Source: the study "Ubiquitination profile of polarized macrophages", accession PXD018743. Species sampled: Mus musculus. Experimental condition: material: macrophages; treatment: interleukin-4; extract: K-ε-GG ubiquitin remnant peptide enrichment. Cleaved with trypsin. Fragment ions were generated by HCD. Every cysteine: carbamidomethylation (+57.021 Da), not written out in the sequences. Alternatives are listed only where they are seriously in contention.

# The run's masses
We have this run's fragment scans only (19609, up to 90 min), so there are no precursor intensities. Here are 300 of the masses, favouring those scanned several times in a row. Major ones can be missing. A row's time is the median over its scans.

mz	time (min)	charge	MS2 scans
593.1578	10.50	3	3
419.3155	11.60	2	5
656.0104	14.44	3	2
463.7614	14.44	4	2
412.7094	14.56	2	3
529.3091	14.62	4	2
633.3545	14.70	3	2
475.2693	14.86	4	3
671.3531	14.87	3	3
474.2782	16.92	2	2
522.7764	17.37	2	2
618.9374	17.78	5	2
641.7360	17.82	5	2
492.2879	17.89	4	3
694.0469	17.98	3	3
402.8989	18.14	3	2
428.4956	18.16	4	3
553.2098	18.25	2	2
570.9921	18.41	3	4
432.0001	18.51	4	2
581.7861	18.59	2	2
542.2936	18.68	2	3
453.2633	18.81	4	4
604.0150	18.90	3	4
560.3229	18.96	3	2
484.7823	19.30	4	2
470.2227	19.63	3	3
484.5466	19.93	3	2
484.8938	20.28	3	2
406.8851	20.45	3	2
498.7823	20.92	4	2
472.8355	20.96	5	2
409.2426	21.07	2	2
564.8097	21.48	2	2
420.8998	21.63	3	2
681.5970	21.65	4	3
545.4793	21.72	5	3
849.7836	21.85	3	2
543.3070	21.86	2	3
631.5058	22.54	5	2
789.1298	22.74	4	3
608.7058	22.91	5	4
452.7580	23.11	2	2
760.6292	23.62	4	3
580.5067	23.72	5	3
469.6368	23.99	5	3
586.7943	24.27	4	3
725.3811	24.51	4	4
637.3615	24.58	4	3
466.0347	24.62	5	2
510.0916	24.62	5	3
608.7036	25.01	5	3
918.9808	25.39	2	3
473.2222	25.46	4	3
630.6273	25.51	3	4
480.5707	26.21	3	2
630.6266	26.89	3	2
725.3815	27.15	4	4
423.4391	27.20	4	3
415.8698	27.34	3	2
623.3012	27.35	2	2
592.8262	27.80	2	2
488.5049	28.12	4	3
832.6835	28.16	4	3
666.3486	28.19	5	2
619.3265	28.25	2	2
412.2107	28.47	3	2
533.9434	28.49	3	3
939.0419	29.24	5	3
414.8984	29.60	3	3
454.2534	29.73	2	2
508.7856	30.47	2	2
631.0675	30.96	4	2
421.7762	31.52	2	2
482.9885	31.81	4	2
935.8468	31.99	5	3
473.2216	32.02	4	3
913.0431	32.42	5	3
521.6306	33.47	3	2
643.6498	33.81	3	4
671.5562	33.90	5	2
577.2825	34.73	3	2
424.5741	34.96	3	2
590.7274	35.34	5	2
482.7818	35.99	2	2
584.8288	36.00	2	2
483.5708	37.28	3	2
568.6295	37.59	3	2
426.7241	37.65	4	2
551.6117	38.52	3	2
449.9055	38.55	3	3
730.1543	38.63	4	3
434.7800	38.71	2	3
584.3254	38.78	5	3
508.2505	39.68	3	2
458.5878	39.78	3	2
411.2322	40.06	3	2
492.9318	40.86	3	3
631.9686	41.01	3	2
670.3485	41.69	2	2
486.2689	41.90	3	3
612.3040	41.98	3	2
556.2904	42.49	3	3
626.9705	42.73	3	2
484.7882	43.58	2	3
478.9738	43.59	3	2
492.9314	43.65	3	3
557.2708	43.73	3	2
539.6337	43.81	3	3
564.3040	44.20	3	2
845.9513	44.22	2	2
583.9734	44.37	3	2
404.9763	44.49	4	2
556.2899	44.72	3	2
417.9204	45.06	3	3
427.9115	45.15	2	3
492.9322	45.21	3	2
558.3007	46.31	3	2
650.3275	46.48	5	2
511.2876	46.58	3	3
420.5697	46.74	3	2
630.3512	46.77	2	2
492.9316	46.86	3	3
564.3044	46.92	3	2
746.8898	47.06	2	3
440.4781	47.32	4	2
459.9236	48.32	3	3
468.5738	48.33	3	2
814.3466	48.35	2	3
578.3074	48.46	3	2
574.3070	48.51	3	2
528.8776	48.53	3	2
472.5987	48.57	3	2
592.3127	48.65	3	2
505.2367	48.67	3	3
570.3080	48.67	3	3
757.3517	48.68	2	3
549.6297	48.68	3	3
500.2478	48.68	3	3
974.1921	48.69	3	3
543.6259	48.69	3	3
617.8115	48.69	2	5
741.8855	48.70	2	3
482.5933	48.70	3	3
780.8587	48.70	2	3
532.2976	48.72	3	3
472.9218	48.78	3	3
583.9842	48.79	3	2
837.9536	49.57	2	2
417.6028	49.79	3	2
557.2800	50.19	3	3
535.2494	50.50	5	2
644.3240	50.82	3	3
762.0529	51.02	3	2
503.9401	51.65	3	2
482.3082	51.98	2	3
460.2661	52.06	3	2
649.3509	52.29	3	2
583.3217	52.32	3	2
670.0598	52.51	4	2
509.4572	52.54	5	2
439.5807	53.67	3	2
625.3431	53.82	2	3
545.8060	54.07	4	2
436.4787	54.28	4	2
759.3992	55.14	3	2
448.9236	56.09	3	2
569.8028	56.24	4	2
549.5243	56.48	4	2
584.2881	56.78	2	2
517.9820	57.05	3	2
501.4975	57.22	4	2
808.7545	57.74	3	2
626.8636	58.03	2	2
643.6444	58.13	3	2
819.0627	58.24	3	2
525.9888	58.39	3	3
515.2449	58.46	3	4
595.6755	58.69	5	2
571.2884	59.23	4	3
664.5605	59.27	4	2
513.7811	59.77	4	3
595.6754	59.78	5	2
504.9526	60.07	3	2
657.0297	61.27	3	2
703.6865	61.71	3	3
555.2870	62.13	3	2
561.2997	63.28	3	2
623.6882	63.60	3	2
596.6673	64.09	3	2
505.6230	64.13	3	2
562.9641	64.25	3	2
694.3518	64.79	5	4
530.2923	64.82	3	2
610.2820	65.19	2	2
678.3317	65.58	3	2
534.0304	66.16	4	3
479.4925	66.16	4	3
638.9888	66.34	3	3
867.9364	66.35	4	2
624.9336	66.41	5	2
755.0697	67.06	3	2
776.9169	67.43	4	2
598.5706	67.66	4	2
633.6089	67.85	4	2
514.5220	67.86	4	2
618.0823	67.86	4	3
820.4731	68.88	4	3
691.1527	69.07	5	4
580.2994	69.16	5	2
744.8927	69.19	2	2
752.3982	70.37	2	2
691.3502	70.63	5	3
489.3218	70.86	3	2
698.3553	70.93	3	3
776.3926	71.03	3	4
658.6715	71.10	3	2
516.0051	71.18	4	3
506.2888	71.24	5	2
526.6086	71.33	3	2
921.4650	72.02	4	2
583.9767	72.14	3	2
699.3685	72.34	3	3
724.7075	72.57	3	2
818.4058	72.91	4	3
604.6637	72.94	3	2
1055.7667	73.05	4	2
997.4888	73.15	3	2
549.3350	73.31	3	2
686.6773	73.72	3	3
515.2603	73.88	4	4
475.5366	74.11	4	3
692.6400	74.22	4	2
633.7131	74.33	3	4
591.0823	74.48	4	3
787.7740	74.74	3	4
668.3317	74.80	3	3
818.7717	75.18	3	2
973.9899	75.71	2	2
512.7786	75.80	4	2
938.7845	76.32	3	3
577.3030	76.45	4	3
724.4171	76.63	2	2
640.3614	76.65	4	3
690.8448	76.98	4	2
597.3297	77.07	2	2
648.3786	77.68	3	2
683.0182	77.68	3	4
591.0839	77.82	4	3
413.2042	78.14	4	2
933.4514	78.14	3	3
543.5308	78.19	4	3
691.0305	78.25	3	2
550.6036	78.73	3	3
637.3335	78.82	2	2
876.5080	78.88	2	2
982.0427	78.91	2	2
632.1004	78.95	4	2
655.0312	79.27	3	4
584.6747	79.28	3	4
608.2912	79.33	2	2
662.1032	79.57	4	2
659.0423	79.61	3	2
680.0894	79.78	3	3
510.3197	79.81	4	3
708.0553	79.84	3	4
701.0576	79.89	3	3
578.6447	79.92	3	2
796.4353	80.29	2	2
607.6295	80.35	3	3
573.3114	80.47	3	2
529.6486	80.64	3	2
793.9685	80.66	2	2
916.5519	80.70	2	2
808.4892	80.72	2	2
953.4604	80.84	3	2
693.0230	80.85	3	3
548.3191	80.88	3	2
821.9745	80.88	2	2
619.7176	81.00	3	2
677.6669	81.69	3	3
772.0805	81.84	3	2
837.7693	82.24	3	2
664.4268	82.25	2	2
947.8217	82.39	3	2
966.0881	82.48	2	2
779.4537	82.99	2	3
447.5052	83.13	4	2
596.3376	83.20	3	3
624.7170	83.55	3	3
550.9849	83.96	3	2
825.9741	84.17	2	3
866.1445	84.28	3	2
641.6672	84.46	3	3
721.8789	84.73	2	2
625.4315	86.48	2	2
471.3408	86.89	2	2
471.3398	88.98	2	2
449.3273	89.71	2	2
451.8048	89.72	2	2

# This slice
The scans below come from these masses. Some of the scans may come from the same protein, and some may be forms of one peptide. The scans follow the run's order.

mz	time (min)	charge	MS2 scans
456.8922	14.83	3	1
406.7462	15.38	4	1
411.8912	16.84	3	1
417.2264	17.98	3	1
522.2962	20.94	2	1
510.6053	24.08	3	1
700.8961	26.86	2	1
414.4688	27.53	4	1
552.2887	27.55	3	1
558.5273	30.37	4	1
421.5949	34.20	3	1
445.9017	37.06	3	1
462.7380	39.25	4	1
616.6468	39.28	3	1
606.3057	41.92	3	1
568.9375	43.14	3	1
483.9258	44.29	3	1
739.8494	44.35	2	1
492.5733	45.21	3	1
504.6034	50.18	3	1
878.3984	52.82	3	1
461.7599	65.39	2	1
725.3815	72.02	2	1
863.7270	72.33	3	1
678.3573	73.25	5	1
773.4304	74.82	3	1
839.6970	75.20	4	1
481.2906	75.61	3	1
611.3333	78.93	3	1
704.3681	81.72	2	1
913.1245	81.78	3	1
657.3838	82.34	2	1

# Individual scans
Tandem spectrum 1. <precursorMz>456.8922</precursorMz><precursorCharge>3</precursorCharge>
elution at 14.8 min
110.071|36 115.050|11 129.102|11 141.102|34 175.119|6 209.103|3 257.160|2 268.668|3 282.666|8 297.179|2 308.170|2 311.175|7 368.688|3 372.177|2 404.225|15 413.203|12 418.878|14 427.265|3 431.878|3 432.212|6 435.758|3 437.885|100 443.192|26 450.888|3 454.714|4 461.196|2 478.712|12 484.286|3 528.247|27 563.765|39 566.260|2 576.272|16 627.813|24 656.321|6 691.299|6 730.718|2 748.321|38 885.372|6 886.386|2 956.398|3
First choice: K(+114.04)AVAHGDGDTQR
Match confidence: 0.99
Ions assigned: 110.071 imm. H | 175.119 y1 | 209.103 int. AH | 308.170 int. VAH | 311.175 b5++ | 404.225 y3 | 443.192 y8++ | 450.888 p-H2O+++ | 478.712 y9++ | 484.286 b4 | 528.247 y10++ | 563.765 y11++ | 576.272 y5 | 691.299 y6 | 748.321 y7 | 885.372 y8

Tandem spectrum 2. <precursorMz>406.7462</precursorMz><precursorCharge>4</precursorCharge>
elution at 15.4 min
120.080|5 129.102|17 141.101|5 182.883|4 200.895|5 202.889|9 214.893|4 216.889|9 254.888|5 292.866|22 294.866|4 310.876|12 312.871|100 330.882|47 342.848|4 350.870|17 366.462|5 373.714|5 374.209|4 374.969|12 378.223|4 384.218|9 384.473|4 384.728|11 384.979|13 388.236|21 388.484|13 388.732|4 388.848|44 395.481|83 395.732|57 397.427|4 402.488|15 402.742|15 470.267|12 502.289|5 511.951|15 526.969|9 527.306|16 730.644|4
First choice: unassigned

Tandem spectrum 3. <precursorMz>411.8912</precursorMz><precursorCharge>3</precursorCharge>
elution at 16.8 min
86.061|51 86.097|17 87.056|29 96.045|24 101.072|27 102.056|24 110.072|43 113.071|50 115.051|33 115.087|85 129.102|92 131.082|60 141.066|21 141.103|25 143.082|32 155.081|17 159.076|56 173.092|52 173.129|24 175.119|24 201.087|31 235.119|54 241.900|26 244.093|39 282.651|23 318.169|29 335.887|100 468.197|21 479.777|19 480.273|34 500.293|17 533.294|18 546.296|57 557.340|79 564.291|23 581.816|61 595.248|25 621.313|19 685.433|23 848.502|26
First choice: AADQYKPK(+114.04)AK
Match confidence: 0.95
Ions assigned: 101.072 imm. Q | 115.087 a2 | 129.102 y1-H2O | 143.082 b2 | 480.273 y7-NH3++ | 546.296 y8++ | 557.340 y4 | 581.816 y9++ | 685.433 y5 | 848.502 y6

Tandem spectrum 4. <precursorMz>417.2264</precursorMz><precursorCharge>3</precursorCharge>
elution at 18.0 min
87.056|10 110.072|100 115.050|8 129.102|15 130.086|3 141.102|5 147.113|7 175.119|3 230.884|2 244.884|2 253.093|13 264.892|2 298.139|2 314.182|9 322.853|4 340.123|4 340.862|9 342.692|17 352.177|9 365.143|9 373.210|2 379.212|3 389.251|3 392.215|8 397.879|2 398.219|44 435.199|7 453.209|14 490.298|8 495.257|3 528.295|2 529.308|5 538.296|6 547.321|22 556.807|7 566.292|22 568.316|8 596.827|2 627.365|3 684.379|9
First choice: HDSLLHGTK(+114.04)K
Match confidence: 0.99
Ions assigned: 110.072 imm. H | 129.102 y1-H2O | 130.086 y1-NH3 | 147.113 y1 | 253.093 b2 | 340.123 b3 | 342.692 y5++ | 352.177 b6++ | 389.251 y2 | 435.199 b4-H2O | 453.209 b4 | 490.298 y3 | 529.308 y4-H2O | 538.296 a5 | 547.321 y4 | 556.807 y9++ | 566.292 b5 | 684.379 y5

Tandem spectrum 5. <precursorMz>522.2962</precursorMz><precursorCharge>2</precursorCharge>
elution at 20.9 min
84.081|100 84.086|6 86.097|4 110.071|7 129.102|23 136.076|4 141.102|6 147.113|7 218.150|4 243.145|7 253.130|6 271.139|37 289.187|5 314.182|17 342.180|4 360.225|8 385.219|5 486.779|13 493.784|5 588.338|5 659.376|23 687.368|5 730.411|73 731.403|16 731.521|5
First choice: AK(+114.04)AALDAAAK
Match confidence: 0.99
Ions assigned: 84.081 imm. K-NH3 | 86.097 imm. L/I | 129.102 y1-H2O | 147.113 y1 | 218.150 y2 | 289.187 y3 | 314.182 b2 | 360.225 y4 | 385.219 b3 | 486.779 y9++ | 588.338 y6 | 659.376 y7 | 730.411 y8

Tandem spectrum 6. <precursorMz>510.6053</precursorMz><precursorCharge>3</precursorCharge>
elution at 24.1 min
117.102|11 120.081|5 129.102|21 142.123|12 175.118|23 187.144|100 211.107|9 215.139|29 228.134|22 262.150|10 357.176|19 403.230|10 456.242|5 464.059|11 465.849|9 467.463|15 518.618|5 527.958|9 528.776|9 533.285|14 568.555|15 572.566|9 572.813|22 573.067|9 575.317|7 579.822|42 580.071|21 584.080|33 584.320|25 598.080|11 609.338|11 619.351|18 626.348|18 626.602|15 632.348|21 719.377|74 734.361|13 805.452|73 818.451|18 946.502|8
First choice: VQEVQQVSTNK(+114.04)R
Match confidence: 0.99
Ions assigned: 175.118 y1 | 211.107 b2-NH3 | 228.134 b2 | 357.176 b3 | 456.242 b4 | 528.776 y8-H2O++ | 632.348 y4 | 719.377 y5 | 818.451 y6 | 946.502 y7

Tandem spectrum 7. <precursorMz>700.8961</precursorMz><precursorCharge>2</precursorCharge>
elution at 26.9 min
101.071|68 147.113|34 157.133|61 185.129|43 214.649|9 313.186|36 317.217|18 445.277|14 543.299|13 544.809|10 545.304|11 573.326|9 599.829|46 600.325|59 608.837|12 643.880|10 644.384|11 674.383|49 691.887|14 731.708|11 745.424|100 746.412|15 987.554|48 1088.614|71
First choice: ALQTK(+114.04)ATQQGLK
Match confidence: 0.99
Ions assigned: 101.071 imm. Q | 147.113 y1 | 157.133 a2 | 185.129 b2 | 313.186 b3 | 317.217 y3 | 445.277 y4 | 544.809 y9++ | 573.326 y5 | 599.829 y10-H2O++ | 600.325 y10-NH3++ | 608.837 y10++ | 674.383 y6 | 691.887 p-H2O++ | 745.424 y7 | 987.554 y8 | 1088.614 y9

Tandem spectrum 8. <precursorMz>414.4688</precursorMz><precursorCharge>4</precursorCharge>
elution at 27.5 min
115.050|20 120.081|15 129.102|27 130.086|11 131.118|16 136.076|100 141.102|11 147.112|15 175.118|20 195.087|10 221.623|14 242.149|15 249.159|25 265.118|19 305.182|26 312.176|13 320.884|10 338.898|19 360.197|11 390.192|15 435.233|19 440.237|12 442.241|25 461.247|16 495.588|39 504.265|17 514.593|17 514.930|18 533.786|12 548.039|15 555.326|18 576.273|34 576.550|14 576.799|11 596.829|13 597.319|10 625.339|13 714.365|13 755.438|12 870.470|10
First choice: IYEK(+114.04)HDSLLHGTK
Match confidence: 0.99
Ions assigned: 129.102 y1-H2O | 130.086 y1-NH3 | 136.076 imm. Y | 147.112 y1 | 195.087 int. HG | 221.623 y4++ | 249.159 a2 | 305.182 y3 | 442.241 y4 | 504.265 y9++ | 514.593 y12+++ | 514.930 y12+++ isotope | 555.326 y5 | 625.339 y10++ | 755.438 y7 | 870.470 y8

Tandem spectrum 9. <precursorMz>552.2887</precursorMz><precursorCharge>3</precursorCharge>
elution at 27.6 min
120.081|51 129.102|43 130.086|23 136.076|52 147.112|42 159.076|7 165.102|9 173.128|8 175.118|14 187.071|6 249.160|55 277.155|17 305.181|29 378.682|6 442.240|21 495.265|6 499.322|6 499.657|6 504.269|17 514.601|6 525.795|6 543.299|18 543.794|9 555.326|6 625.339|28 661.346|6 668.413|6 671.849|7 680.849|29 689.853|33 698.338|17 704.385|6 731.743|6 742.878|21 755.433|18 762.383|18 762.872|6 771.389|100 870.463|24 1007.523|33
The same neutral mass as scan 8, at another charge and at about the same time. Recurring here: that scan's y1, y3, y4, y5, y7, y8, y9++ and y10++.
First choice: IYEK(+114.04)HDSLLHGTK
Match confidence: 0.99
Ions assigned: 129.102 y1-H2O | 130.086 y1-NH3 | 136.076 imm. Y | 147.112 y1 | 159.076 int. GT | 249.160 a2 | 277.155 b2 | 305.181 y3 | 442.240 y4 | 495.265 y9-H2O++ | 504.269 y9++ | 555.326 y5 | 625.339 y10++ | 668.413 y6 | 680.849 y11-H2O++ | 689.853 y11++ | 755.433 y7 | 762.383 y12-H2O++ | 762.872 y12-NH3++ | 771.389 y12++ | 870.463 y8 | 1007.523 y9

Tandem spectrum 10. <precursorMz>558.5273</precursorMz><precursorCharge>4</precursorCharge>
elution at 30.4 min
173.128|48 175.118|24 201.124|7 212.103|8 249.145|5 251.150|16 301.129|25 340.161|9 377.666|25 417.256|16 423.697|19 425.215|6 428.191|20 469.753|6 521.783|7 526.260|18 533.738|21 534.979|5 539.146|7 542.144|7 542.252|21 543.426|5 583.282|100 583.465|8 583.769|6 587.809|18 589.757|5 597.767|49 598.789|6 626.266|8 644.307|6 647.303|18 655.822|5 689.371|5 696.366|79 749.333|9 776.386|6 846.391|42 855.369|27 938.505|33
First choice: HYTSHQTPNQVK(+114.04)LGTSYR
Match confidence: 0.99
Ions assigned: 175.118 y1 | 212.103 int. PN | 301.129 b2 | 340.161 int. PNQ | 377.666 b6++ | 425.215 y3 | 428.191 b7++ | 469.753 y7++ | 526.260 y4 | 533.738 b9++ | 583.282 y5 | 597.767 b10++ | 626.266 b5 | 647.303 b11++ | 696.366 y6 | 855.369 b7 | 938.505 y7

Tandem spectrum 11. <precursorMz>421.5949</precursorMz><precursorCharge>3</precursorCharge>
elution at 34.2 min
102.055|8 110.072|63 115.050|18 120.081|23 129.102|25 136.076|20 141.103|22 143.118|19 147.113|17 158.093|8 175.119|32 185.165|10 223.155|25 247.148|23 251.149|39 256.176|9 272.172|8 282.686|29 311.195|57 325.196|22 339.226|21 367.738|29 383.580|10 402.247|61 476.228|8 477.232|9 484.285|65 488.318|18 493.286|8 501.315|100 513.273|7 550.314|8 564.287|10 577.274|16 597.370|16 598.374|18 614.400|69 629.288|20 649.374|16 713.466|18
First choice: HIGK(+114.04)VLVQVR
Match confidence: 0.99
Ions assigned: 110.072 imm. H | 158.093 y1-NH3 | 175.119 y1 | 223.155 a2 | 251.149 b2 | 256.176 y2-H2O | 325.196 b5++ | 402.247 y3 | 484.285 y4-NH3 | 501.315 y4 | 550.314 b4 | 597.370 y5-NH3 | 614.400 y5 | 649.374 b5 | 713.466 y6

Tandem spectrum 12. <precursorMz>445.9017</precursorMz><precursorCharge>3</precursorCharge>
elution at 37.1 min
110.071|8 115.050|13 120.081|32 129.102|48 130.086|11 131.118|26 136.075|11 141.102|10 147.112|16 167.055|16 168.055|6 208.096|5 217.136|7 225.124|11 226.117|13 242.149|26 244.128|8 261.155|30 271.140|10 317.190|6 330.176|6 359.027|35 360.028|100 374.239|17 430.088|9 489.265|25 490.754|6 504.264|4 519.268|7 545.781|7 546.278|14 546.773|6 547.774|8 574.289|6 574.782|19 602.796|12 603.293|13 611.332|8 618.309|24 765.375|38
First choice: IQSK(+114.04)FEDLNK
Match confidence: 0.99
Ions assigned: 120.081 imm. F | 129.102 y1-H2O | 130.086 y1-NH3 | 147.112 y1 | 225.124 b2-NH3 | 242.149 b2 | 244.128 y2-NH3 | 261.155 y2 | 330.176 int. SK(+114.04) | 374.239 y3 | 489.265 y4 | 504.264 y7++ | 547.774 y8++ | 602.796 y9-H2O++ | 603.293 y9-NH3++ | 618.309 y5 | 765.375 y6

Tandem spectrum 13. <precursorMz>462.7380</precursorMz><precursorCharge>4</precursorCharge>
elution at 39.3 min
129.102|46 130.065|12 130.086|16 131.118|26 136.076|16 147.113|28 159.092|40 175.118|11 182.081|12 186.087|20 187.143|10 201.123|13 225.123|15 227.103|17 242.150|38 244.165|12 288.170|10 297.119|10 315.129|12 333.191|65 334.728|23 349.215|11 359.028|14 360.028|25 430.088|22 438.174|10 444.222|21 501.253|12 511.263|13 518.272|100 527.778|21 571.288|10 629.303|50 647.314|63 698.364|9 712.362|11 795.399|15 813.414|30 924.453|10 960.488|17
First choice: IQK(+114.04)DKPETFEGQWK
Match confidence: 0.60
Other candidates: IQKDK(+114.04)PETFEGQWK, 0.30
Ions assigned for the leading candidate: 129.102 y1-H2O | 130.086 y1-NH3 | 147.113 y1 | 159.092 imm. W | 186.087 int. GQ | 225.123 b2-NH3 | 227.103 int. PE | 242.150 b2 | 297.119 int. EGQ-H2O | 315.129 int. EGQ | 333.191 y2 | 444.222 b10+++ | 518.272 y4 | 527.778 b8++ | 629.303 y5-H2O | 647.314 y5

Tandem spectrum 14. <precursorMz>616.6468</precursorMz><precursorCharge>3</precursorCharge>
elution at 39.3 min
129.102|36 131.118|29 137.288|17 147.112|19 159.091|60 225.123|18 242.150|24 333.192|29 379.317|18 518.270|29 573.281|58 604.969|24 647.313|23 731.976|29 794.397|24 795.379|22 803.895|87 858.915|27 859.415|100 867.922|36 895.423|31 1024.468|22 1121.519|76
First choice: IQK(+114.04)DKPETFEGQWK
Match confidence: 0.80
Other candidates: IQKDK(+114.04)PETFEGQWK, 0.20
Ions assigned for the leading candidate: 129.102 y1-H2O | 147.112 y1 | 159.091 imm. W | 225.123 b2-NH3 | 242.150 b2 | 333.192 y2 | 518.270 y4 | 647.313 y5 | 795.379 y12-NH3++ | 803.895 y12++ | 858.915 y13-H2O++ | 859.415 y13-NH3++ | 867.922 y13++ | 895.423 y7 | 1024.468 y8 | 1121.519 y9

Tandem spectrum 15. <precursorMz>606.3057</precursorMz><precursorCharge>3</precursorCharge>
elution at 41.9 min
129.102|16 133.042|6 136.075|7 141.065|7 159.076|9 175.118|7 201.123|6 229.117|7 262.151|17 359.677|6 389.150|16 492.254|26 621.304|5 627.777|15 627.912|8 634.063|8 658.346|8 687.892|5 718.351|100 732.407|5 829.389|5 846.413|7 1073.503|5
First choice: IDCIK(+114.04)QVQPEGPYR
Match confidence: 0.99
Ions assigned: 133.042 imm. C(cam) | 136.075 imm. Y | 175.118 y1 | 201.123 a2 | 229.117 b2 | 359.677 y6++ | 389.150 b3 | 492.254 y4 | 621.304 y5 | 658.346 y10++ | 718.351 y6 | 829.389 y7-NH3 | 846.413 y7

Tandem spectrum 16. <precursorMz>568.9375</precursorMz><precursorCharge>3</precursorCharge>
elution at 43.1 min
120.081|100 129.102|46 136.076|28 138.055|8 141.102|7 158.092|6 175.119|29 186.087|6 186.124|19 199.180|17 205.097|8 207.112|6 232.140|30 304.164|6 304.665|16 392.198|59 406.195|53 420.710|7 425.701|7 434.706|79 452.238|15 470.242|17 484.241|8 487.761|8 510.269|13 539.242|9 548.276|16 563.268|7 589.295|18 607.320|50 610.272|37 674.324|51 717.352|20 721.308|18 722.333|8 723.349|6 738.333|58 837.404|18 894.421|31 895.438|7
First choice: RLW(+31.99)ADHGVQACFGR
Match confidence: 0.80
Ions assigned: 120.081 imm. F | 158.092 y1-NH3 | 175.119 y1 | 205.097 int. FG | 232.140 y2 | 406.195 b6++ | 425.701 b7-H2O++ | 434.706 b7++ | 484.241 b8++ | 539.242 y4 | 548.276 b9++ | 563.268 p-NH3+++ | 610.272 y5 | 674.324 b5 | 721.308 y6-NH3 | 738.333 y6 | 837.404 y7 | 894.421 y8

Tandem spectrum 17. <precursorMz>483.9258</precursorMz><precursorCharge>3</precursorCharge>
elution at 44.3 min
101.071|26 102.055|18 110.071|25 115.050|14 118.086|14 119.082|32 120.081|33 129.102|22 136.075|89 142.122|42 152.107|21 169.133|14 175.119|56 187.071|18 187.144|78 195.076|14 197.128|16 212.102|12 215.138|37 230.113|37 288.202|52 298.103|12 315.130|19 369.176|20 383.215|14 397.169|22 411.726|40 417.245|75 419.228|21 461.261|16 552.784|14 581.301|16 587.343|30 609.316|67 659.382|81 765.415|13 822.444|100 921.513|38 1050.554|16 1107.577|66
First choice: LTQGEVYK(+114.04)ELR
Match confidence: 0.99
Ions assigned: 101.071 imm. Q | 102.055 imm. E | 136.075 imm. Y | 175.119 y1 | 187.071 int. GE | 187.144 a2 | 197.128 b2-H2O | 212.102 int. TQ-H2O | 215.138 b2 | 230.113 int. TQ | 288.202 y2 | 315.130 int. QGE | 411.726 y5++ | 417.245 y3 | 461.261 y6++ | 609.316 y9-H2O++ | 659.382 y4 | 822.444 y5 | 921.513 y6 | 1050.554 y7 | 1107.577 y8

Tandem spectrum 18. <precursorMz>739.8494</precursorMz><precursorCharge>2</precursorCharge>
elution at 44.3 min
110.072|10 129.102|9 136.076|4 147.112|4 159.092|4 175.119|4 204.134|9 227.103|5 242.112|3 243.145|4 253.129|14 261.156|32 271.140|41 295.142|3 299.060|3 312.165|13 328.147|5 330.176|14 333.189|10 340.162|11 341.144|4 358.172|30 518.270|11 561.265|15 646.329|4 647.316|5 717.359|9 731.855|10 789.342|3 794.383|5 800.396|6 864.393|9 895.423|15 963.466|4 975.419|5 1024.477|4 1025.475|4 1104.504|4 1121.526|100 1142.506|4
First choice: DK(+114.04)PETFEGQWK
Match confidence: 0.99
Ions assigned: 129.102 y1-H2O | 147.112 y1 | 159.092 imm. W | 227.103 int. PE | 328.147 int. PET | 330.176 a2 | 333.189 y2 | 340.162 b2-H2O | 341.144 b2-NH3 | 358.172 b2 | 518.270 y4 | 561.265 y9++ | 647.316 y5 | 794.383 y6 | 895.423 y7 | 1024.477 y8 | 1025.475 y8 isotope | 1104.504 y9-NH3 | 1121.526 y9

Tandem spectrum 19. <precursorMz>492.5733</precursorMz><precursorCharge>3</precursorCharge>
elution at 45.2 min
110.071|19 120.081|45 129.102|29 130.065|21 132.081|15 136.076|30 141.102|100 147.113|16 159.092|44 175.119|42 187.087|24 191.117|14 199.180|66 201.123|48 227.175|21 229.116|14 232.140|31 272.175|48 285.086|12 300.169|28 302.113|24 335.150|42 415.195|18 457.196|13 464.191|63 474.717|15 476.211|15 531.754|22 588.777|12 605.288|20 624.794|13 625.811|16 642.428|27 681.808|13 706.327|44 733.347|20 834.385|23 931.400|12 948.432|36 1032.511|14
First choice: LWDLNQK(+114.04)ECR
Match confidence: 0.99
Ions assigned: 159.092 imm. W | 175.119 y1 | 272.175 a2 | 300.169 b2 | 335.150 y2 | 415.195 b3 | 464.191 y3 | 474.717 y6++ | 588.777 y8++ | 681.808 y9++ | 706.327 y4 | 834.385 y5 | 931.400 y6-NH3 | 948.432 y6

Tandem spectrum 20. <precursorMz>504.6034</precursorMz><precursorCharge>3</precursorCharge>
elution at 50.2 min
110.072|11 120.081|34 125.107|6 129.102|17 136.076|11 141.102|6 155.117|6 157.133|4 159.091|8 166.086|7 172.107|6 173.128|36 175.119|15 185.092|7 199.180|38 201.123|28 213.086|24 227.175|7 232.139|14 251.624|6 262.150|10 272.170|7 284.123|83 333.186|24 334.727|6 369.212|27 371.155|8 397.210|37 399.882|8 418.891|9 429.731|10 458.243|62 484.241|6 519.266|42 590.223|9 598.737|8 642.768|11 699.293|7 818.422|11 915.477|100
First choice: LSPDAIPGK(+114.04)WASR
Match confidence: 0.99
Ions assigned: 159.091 imm. W | 173.128 a2 | 175.119 y1 | 185.092 int. SP | 201.123 b2 | 213.086 int. PD | 251.624 y4-NH3++ | 262.150 y2 | 284.123 int. PDA | 333.186 y3 | 371.155 int. SPDA | 397.210 int. PDAI | 458.243 y7++ | 484.241 b5 | 519.266 y4 | 818.422 y6 | 915.477 y7

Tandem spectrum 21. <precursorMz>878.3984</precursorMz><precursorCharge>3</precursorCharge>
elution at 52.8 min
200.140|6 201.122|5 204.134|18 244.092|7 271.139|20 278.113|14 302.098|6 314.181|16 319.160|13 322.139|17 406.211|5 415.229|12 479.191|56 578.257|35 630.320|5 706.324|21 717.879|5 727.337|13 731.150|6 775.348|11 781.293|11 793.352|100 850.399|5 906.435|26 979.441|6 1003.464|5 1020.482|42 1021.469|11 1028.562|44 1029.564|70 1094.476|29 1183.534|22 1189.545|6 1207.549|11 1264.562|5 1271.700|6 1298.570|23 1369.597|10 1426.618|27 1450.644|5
First choice: AK(+114.04)TGGTYGEDLGADYNLSQVCDGK
Match confidence: 0.99
Ions assigned: 201.122 int. LS | 204.134 y2 | 244.092 int. GAD | 278.113 int. YN | 302.098 int. GED | 314.181 b2 | 319.160 y3 | 322.139 int. GTY | 415.229 b3 | 479.191 y4 | 578.257 y5 | 630.320 b6 | 706.324 y6 | 775.348 y7-H2O | 793.352 y7 | 850.399 b8 | 906.435 y8 | 979.441 b9 | 1003.464 y9-NH3 | 1020.482 y9 | 1094.476 b10 | 1183.534 y10 | 1189.545 b11-H2O | 1207.549 b11 | 1264.562 b12 | 1298.570 y11 | 1369.597 y12 | 1426.618 y13 | 1450.644 b14

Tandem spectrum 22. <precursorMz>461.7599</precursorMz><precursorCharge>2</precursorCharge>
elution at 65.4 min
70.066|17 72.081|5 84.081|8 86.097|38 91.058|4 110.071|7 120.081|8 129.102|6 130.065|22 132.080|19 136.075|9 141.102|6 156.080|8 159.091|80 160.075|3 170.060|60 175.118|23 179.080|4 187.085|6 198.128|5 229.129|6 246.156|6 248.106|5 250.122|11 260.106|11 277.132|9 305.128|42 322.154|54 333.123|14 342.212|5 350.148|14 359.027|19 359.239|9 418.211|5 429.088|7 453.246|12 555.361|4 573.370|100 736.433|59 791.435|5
First choice: WYLTLAR
Match confidence: 0.90
Ions assigned: 86.097 imm. L/I | 136.075 imm. Y | 159.091 imm. W | 175.118 y1 | 229.129 y2-NH3 | 246.156 y2 | 322.154 a2 | 342.212 y3-NH3 | 350.148 b2 | 359.239 y3 | 453.246 p-NH3++ | 555.361 y5-H2O | 573.370 y5 | 736.433 y6

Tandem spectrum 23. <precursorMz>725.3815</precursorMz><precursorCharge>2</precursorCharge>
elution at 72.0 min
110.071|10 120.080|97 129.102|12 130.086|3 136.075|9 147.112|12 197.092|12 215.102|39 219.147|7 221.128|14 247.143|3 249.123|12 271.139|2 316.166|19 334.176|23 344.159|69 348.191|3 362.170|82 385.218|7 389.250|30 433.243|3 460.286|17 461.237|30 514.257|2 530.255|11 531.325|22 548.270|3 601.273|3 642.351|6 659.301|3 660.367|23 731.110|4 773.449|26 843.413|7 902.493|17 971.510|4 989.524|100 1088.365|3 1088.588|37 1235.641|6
First choice: (+42.01)-ATFVSELEAAK(+114.04)K
Match confidence: 0.99
Ions assigned: 120.080 imm. F | 129.102 y1-H2O | 130.086 y1-NH3 | 147.112 y1 | 197.092 b2-H2O | 215.102 b2 | 219.147 int. FV-CO | 221.128 int. TF-CO | 247.143 int. FV | 249.123 int. TF | 334.176 a3 | 344.159 b3-H2O | 348.191 int. TFV | 362.170 b3 | 385.218 int. AAK(+114.04) | 389.250 y2 | 433.243 a4 | 460.286 y3 | 461.237 b4 | 514.257 int. EAAK(+114.04) | 530.255 b5-H2O | 531.325 y4 | 548.270 b5 | 642.351 y5-H2O | 659.301 b6-H2O | 660.367 y5 | 773.449 y6 | 902.493 y7 | 971.510 y8-H2O | 989.524 y8 | 1088.588 y9

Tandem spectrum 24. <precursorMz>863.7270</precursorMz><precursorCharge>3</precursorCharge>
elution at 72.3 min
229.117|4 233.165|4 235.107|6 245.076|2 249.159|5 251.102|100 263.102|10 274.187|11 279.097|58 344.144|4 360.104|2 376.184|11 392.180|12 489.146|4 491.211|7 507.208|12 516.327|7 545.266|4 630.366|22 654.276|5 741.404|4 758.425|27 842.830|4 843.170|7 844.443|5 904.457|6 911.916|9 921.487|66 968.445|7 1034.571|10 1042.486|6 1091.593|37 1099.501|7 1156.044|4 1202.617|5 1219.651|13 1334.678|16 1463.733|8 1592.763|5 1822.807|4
First choice: DYLDFLDDEEDQGIYQNK(+114.04)VR
Match confidence: 0.99
Ions assigned: 229.117 int. LD | 235.107 int. DF-CO | 245.076 int. DE | 251.102 a2 | 263.102 int. DF | 274.187 y2 | 279.097 b2 | 344.144 int. LDD | 360.104 int. DDE | 376.184 int. LDF | 392.180 b3 | 489.146 int. DDEE | 491.211 int. DFLD | 507.208 b4 | 516.327 y3 | 630.366 y4 | 654.276 b5 | 741.404 y5-NH3 | 758.425 y5 | 904.457 y6-NH3 | 911.916 y14++ | 921.487 y6 | 968.445 y15++ | 1034.571 y7 | 1091.593 y8 | 1099.501 y17++ | 1156.044 y18++ | 1202.617 y9-NH3 | 1219.651 y9 | 1334.678 y10 | 1592.763 y12 | 1822.807 y14

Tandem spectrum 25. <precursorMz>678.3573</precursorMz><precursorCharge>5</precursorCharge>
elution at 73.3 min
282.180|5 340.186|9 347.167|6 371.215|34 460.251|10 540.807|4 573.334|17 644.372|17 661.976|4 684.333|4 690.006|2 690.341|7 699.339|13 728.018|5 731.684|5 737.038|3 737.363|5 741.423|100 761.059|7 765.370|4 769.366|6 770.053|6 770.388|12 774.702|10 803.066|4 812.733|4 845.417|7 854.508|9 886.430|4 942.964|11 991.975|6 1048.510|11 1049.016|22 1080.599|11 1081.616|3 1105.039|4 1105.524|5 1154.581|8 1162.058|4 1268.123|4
First choice: VLLSLEHGVW(+31.99)APNLHFHNPNPEIPALLDGR
Match confidence: 0.30
Ions assigned: 282.180 int. IPA | 340.186 int. PEI | 347.167 y3 | 371.215 y7++ | 460.251 y4 | 540.807 y10++ | 573.334 y5 | 644.372 y6 | 741.423 y7 | 770.053 b20+++ | 770.388 b20+++ isotope | 845.417 b22+++ | 854.508 y8 | 1080.599 y10 | 1154.581 b20++

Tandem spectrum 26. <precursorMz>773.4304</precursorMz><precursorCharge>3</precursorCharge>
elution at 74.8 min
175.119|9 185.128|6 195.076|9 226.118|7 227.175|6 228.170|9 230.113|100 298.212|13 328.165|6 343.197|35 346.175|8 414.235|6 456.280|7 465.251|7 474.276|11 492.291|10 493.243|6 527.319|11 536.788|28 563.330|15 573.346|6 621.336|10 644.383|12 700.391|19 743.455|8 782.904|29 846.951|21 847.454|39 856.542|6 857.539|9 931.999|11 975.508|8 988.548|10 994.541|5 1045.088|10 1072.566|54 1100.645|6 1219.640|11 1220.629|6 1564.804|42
First choice: TQIIAVKPTFFPQFHAFGLR
Match confidence: 0.99
Ions assigned: 175.119 y1 | 185.128 int. IA | 226.118 int. PQ | 227.175 int. II | 228.170 int. VK | 230.113 b2 | 298.212 int. IIA | 328.165 int. PTF-H2O | 343.197 b3 | 346.175 int. PTF | 456.280 b4 | 492.291 y4 | 493.243 int. PTFF | 527.319 b5 | 536.788 y9++ | 563.330 y5 | 700.391 y6 | 782.904 y13++ | 846.951 y14++ | 847.454 y7 | 931.999 y16++ | 975.508 y8 | 988.548 y17++ | 1045.088 y18++ | 1072.566 y9 | 1219.640 y10 | 1564.804 y13

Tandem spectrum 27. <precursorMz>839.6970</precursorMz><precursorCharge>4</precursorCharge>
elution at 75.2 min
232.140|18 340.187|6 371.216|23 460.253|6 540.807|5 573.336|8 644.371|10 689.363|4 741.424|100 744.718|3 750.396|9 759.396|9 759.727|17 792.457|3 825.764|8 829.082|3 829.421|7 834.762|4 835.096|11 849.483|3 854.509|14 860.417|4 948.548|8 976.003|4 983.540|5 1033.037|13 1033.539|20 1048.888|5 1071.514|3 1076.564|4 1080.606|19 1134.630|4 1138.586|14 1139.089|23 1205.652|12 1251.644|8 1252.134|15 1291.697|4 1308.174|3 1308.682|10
First choice: VLLSLEHGVWAPNLHFHNPNPEIPALLDGR
Match confidence: 0.99
Ions assigned: 232.140 y2 | 340.187 int. PEI | 371.216 y7++ | 460.253 y4 | 540.807 y10++ | 573.336 y5 | 644.371 y6 | 741.424 y7 | 759.396 b20+++ | 759.727 b20+++ isotope | 792.457 b7 | 834.762 b22+++ | 835.096 b22+++ isotope | 849.483 b8 | 854.509 y8 | 948.548 b9 | 983.540 y9 | 1033.037 b18++ | 1033.539 b18++ isotope | 1080.606 y10 | 1134.630 b10 | 1138.586 b20++ | 1139.089 b20++ isotope | 1205.652 b11 | 1251.644 b22++ | 1291.697 y12 | 1308.174 b23++ | 1308.682 b23++ isotope

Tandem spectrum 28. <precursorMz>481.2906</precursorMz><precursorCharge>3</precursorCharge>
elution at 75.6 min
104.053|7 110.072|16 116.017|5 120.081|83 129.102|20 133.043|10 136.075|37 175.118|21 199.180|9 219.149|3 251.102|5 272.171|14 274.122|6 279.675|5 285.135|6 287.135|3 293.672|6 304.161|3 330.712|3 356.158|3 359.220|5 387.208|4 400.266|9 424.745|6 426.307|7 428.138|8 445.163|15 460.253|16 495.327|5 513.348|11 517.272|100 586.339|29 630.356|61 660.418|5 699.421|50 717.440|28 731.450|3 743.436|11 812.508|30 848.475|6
First choice: KAILCLLLGGVER
Match confidence: 0.99
Ions assigned: 133.043 imm. C(cam) | 175.118 y1 | 274.122 int. LC | 287.135 y2-NH3 | 293.672 b5++ | 304.161 y2 | 387.208 int. ILC | 426.307 b4 | 460.253 y4 | 517.272 y5 | 586.339 b5 | 630.356 y6 | 699.421 b6 | 743.436 y7 | 812.508 b7

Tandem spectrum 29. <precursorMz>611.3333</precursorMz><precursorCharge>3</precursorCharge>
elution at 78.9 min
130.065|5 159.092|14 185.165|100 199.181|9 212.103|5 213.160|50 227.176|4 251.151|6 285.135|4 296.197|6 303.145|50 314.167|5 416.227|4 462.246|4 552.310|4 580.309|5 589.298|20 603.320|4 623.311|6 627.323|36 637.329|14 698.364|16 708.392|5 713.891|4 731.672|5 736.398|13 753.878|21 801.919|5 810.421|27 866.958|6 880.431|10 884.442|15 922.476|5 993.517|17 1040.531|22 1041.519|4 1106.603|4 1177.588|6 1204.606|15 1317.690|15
First choice: VLLSLEHGVWAPNLHF
Match confidence: 0.99
Ions assigned: 159.092 imm. W | 185.165 a2 | 199.181 int. LL-CO | 212.103 int. PN | 213.160 b2 | 227.176 int. LL | 251.151 int. LH | 285.135 y2-H2O | 303.145 y2 | 314.167 y5++ | 416.227 y3 | 462.246 int. PNLH | 589.298 y10++ | 627.323 y5 | 698.364 y6 | 753.878 y13++ | 810.421 y14++ | 866.958 y15++ | 884.442 y7 | 1040.531 y9 | 1177.588 y10

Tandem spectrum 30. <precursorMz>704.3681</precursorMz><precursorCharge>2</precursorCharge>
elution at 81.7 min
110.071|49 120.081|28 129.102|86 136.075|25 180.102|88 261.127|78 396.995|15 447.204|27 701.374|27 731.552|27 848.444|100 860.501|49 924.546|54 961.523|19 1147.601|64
First choice: LM(+15.99)WLFGCPLVR
Match confidence: 0.90
Ions assigned: 120.081 imm. F | 261.127 b2 | 447.204 b3 | 701.374 y6 | 848.444 y7 | 961.523 y8 | 1147.601 y9

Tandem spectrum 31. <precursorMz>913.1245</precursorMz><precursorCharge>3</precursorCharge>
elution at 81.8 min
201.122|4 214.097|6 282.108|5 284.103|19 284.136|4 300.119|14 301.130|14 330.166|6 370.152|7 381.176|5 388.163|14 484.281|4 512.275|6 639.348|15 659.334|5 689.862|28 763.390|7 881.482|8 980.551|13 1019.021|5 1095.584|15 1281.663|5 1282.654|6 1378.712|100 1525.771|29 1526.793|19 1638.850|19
First choice: WNSLEAPDSVLFPWDVK(+114.04)STYIR
Match confidence: 0.99
Ions assigned: 201.122 int. SL | 282.108 int. PDS-H2O | 284.103 b2-NH3 | 300.119 int. PDS | 301.130 b2 | 330.166 int. SLE | 370.152 b3-H2O | 388.163 b3 | 512.275 int. PDSVL | 639.348 y5 | 689.862 y10++ | 763.390 y11++ | 881.482 y6 | 980.551 y7 | 1019.021 y16++ | 1095.584 y8 | 1281.663 y9 | 1378.712 y10 | 1525.771 y11 | 1638.850 y12

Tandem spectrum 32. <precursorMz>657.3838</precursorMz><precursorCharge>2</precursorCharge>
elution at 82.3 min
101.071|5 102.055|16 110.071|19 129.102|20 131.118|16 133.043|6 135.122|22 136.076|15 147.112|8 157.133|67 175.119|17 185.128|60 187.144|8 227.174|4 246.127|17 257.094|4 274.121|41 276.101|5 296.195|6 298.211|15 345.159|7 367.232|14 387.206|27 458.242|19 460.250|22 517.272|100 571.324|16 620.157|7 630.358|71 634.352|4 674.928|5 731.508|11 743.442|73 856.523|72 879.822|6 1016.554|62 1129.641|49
Relative to scan 28, the neutral mass is about 128.10 Da lighter. Recurring here: that scan's y1, y4, y5, y6 and y7. Moved by the same mass: that scan's b4 to 298.211 (b3 here), b5 to 458.242 (b4 here), b6 to 571.324 (b5 here).
First choice: AILCLLLGGVER
Match confidence: 0.99
Ions assigned: 102.055 imm. E | 133.043 imm. C(cam) | 157.133 a2 | 175.119 y1 | 185.128 b2 | 227.174 int. IL | 246.127 int. LC-CO | 274.121 int. LC | 298.211 b3 | 387.206 int. ILC | 458.242 b4 | 460.250 y4 | 517.272 y5 | 571.324 b5 | 630.358 y6 | 743.442 y7 | 856.523 y8 | 1016.554 y9 | 1129.641 y10

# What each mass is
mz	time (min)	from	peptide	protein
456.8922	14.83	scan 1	K(+114.04)AVAHGDGDTQR	Fasn
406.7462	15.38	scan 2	no label	-
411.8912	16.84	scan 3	AADQYKPK(+114.04)AK	Fasn
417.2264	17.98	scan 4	HDSLLHGTK(+114.04)K	Mcm3
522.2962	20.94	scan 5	AK(+114.04)AALDAAAK	Smarcal1
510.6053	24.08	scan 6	VQEVQQVSTNK(+114.04)R	Fasn
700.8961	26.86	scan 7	ALQTK(+114.04)ATQQGLK	Fasn
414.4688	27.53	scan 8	IYEK(+114.04)HDSLLHGTK	Mcm3
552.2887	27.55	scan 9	IYEK(+114.04)HDSLLHGTK	Mcm3
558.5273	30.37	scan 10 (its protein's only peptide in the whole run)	HYTSHQTPNQVK(+114.04)LGTSYR	Mastl (rests on one peptide)
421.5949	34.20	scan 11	HIGK(+114.04)VLVQVR	Fasn
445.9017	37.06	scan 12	IQSK(+114.04)FEDLNK	Gnai2
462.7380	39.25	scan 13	IQK(+114.04)DKPETFEGQWK (site uncertain)	Msmo1
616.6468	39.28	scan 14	IQK(+114.04)DKPETFEGQWK (site uncertain)	Msmo1
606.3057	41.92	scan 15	IDCIK(+114.04)QVQPEGPYR	Fasn
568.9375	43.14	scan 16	RLW(+31.99)ADHGVQACFGR (uncertain)	Gnai2, if the peptide is right
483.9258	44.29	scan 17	LTQGEVYK(+114.04)ELR	Fasn
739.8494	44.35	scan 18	DK(+114.04)PETFEGQWK	Msmo1
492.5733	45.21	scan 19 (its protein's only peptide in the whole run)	LWDLNQK(+114.04)ECR	Apaf1 (rests on one peptide)
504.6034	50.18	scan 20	LSPDAIPGK(+114.04)WASR	Fasn
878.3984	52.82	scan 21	AK(+114.04)TGGTYGEDLGADYNLSQVCDGK	Fasn
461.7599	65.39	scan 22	WYLTLAR	Msmo1
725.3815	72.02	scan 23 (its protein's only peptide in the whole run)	(+42.01)-ATFVSELEAAK(+114.04)K	Tada1 (rests on one peptide)
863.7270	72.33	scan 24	DYLDFLDDEEDQGIYQNK(+114.04)VR	Mcm3
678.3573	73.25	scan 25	VLLSLEHGVW(+31.99)APNLHFHNPNPEIPALLDGR (only a guess)	Fasn, if the peptide is right
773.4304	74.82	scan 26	TQIIAVKPTFFPQFHAFGLR	Smarcal1
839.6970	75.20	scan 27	VLLSLEHGVWAPNLHFHNPNPEIPALLDGR	Fasn
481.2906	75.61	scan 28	KAILCLLLGGVER	Mcm3
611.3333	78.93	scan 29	VLLSLEHGVWAPNLHF	Fasn
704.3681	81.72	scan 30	LM(+15.99)WLFGCPLVR	Pfas
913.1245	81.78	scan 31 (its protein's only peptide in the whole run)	WNSLEAPDSVLFPWDVK(+114.04)STYIR	Ireb2 (rests on one peptide)
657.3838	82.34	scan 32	AILCLLLGGVER	Mcm3

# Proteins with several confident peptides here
- Scans 1, 3, 6, 7, 11, 15, 17, 20, 21, 27 and 29: 11 peptides of Fatty acid synthase (Fasn, P19096). These scans cover residues 344-373, 479-490, 986-996, 1148-1159, 1576-1588, 1841-1850, 2108-2119, 2283-2296, 2422-2431 and 2441-2464 of its 2504 residues. Scan 25 may belong here too.
- Scans 4, 8, 9, 24, 28 and 32: 5 peptides of DNA replication licensing factor MCM3 (Mcm3, P25206). These scans cover residues 18-37, 315-327 and 544-557 of its 812 residues.
- Scans 5 and 26: 2 peptides of SWI/SNF-related matrix-associated actin-dependent regulator of chromatin subfamily A-like protein 1 (Smarcal1, Q8BJL0). These scans cover residues 551-570 and 632-641 of its 910 residues.
- Scans 13, 14, 18 and 22: 3 peptides of Methylsterol monooxygenase 1 (Msmo1, Q9CRA4). These scans cover residues 83-96 and 135-141 of its 293 residues.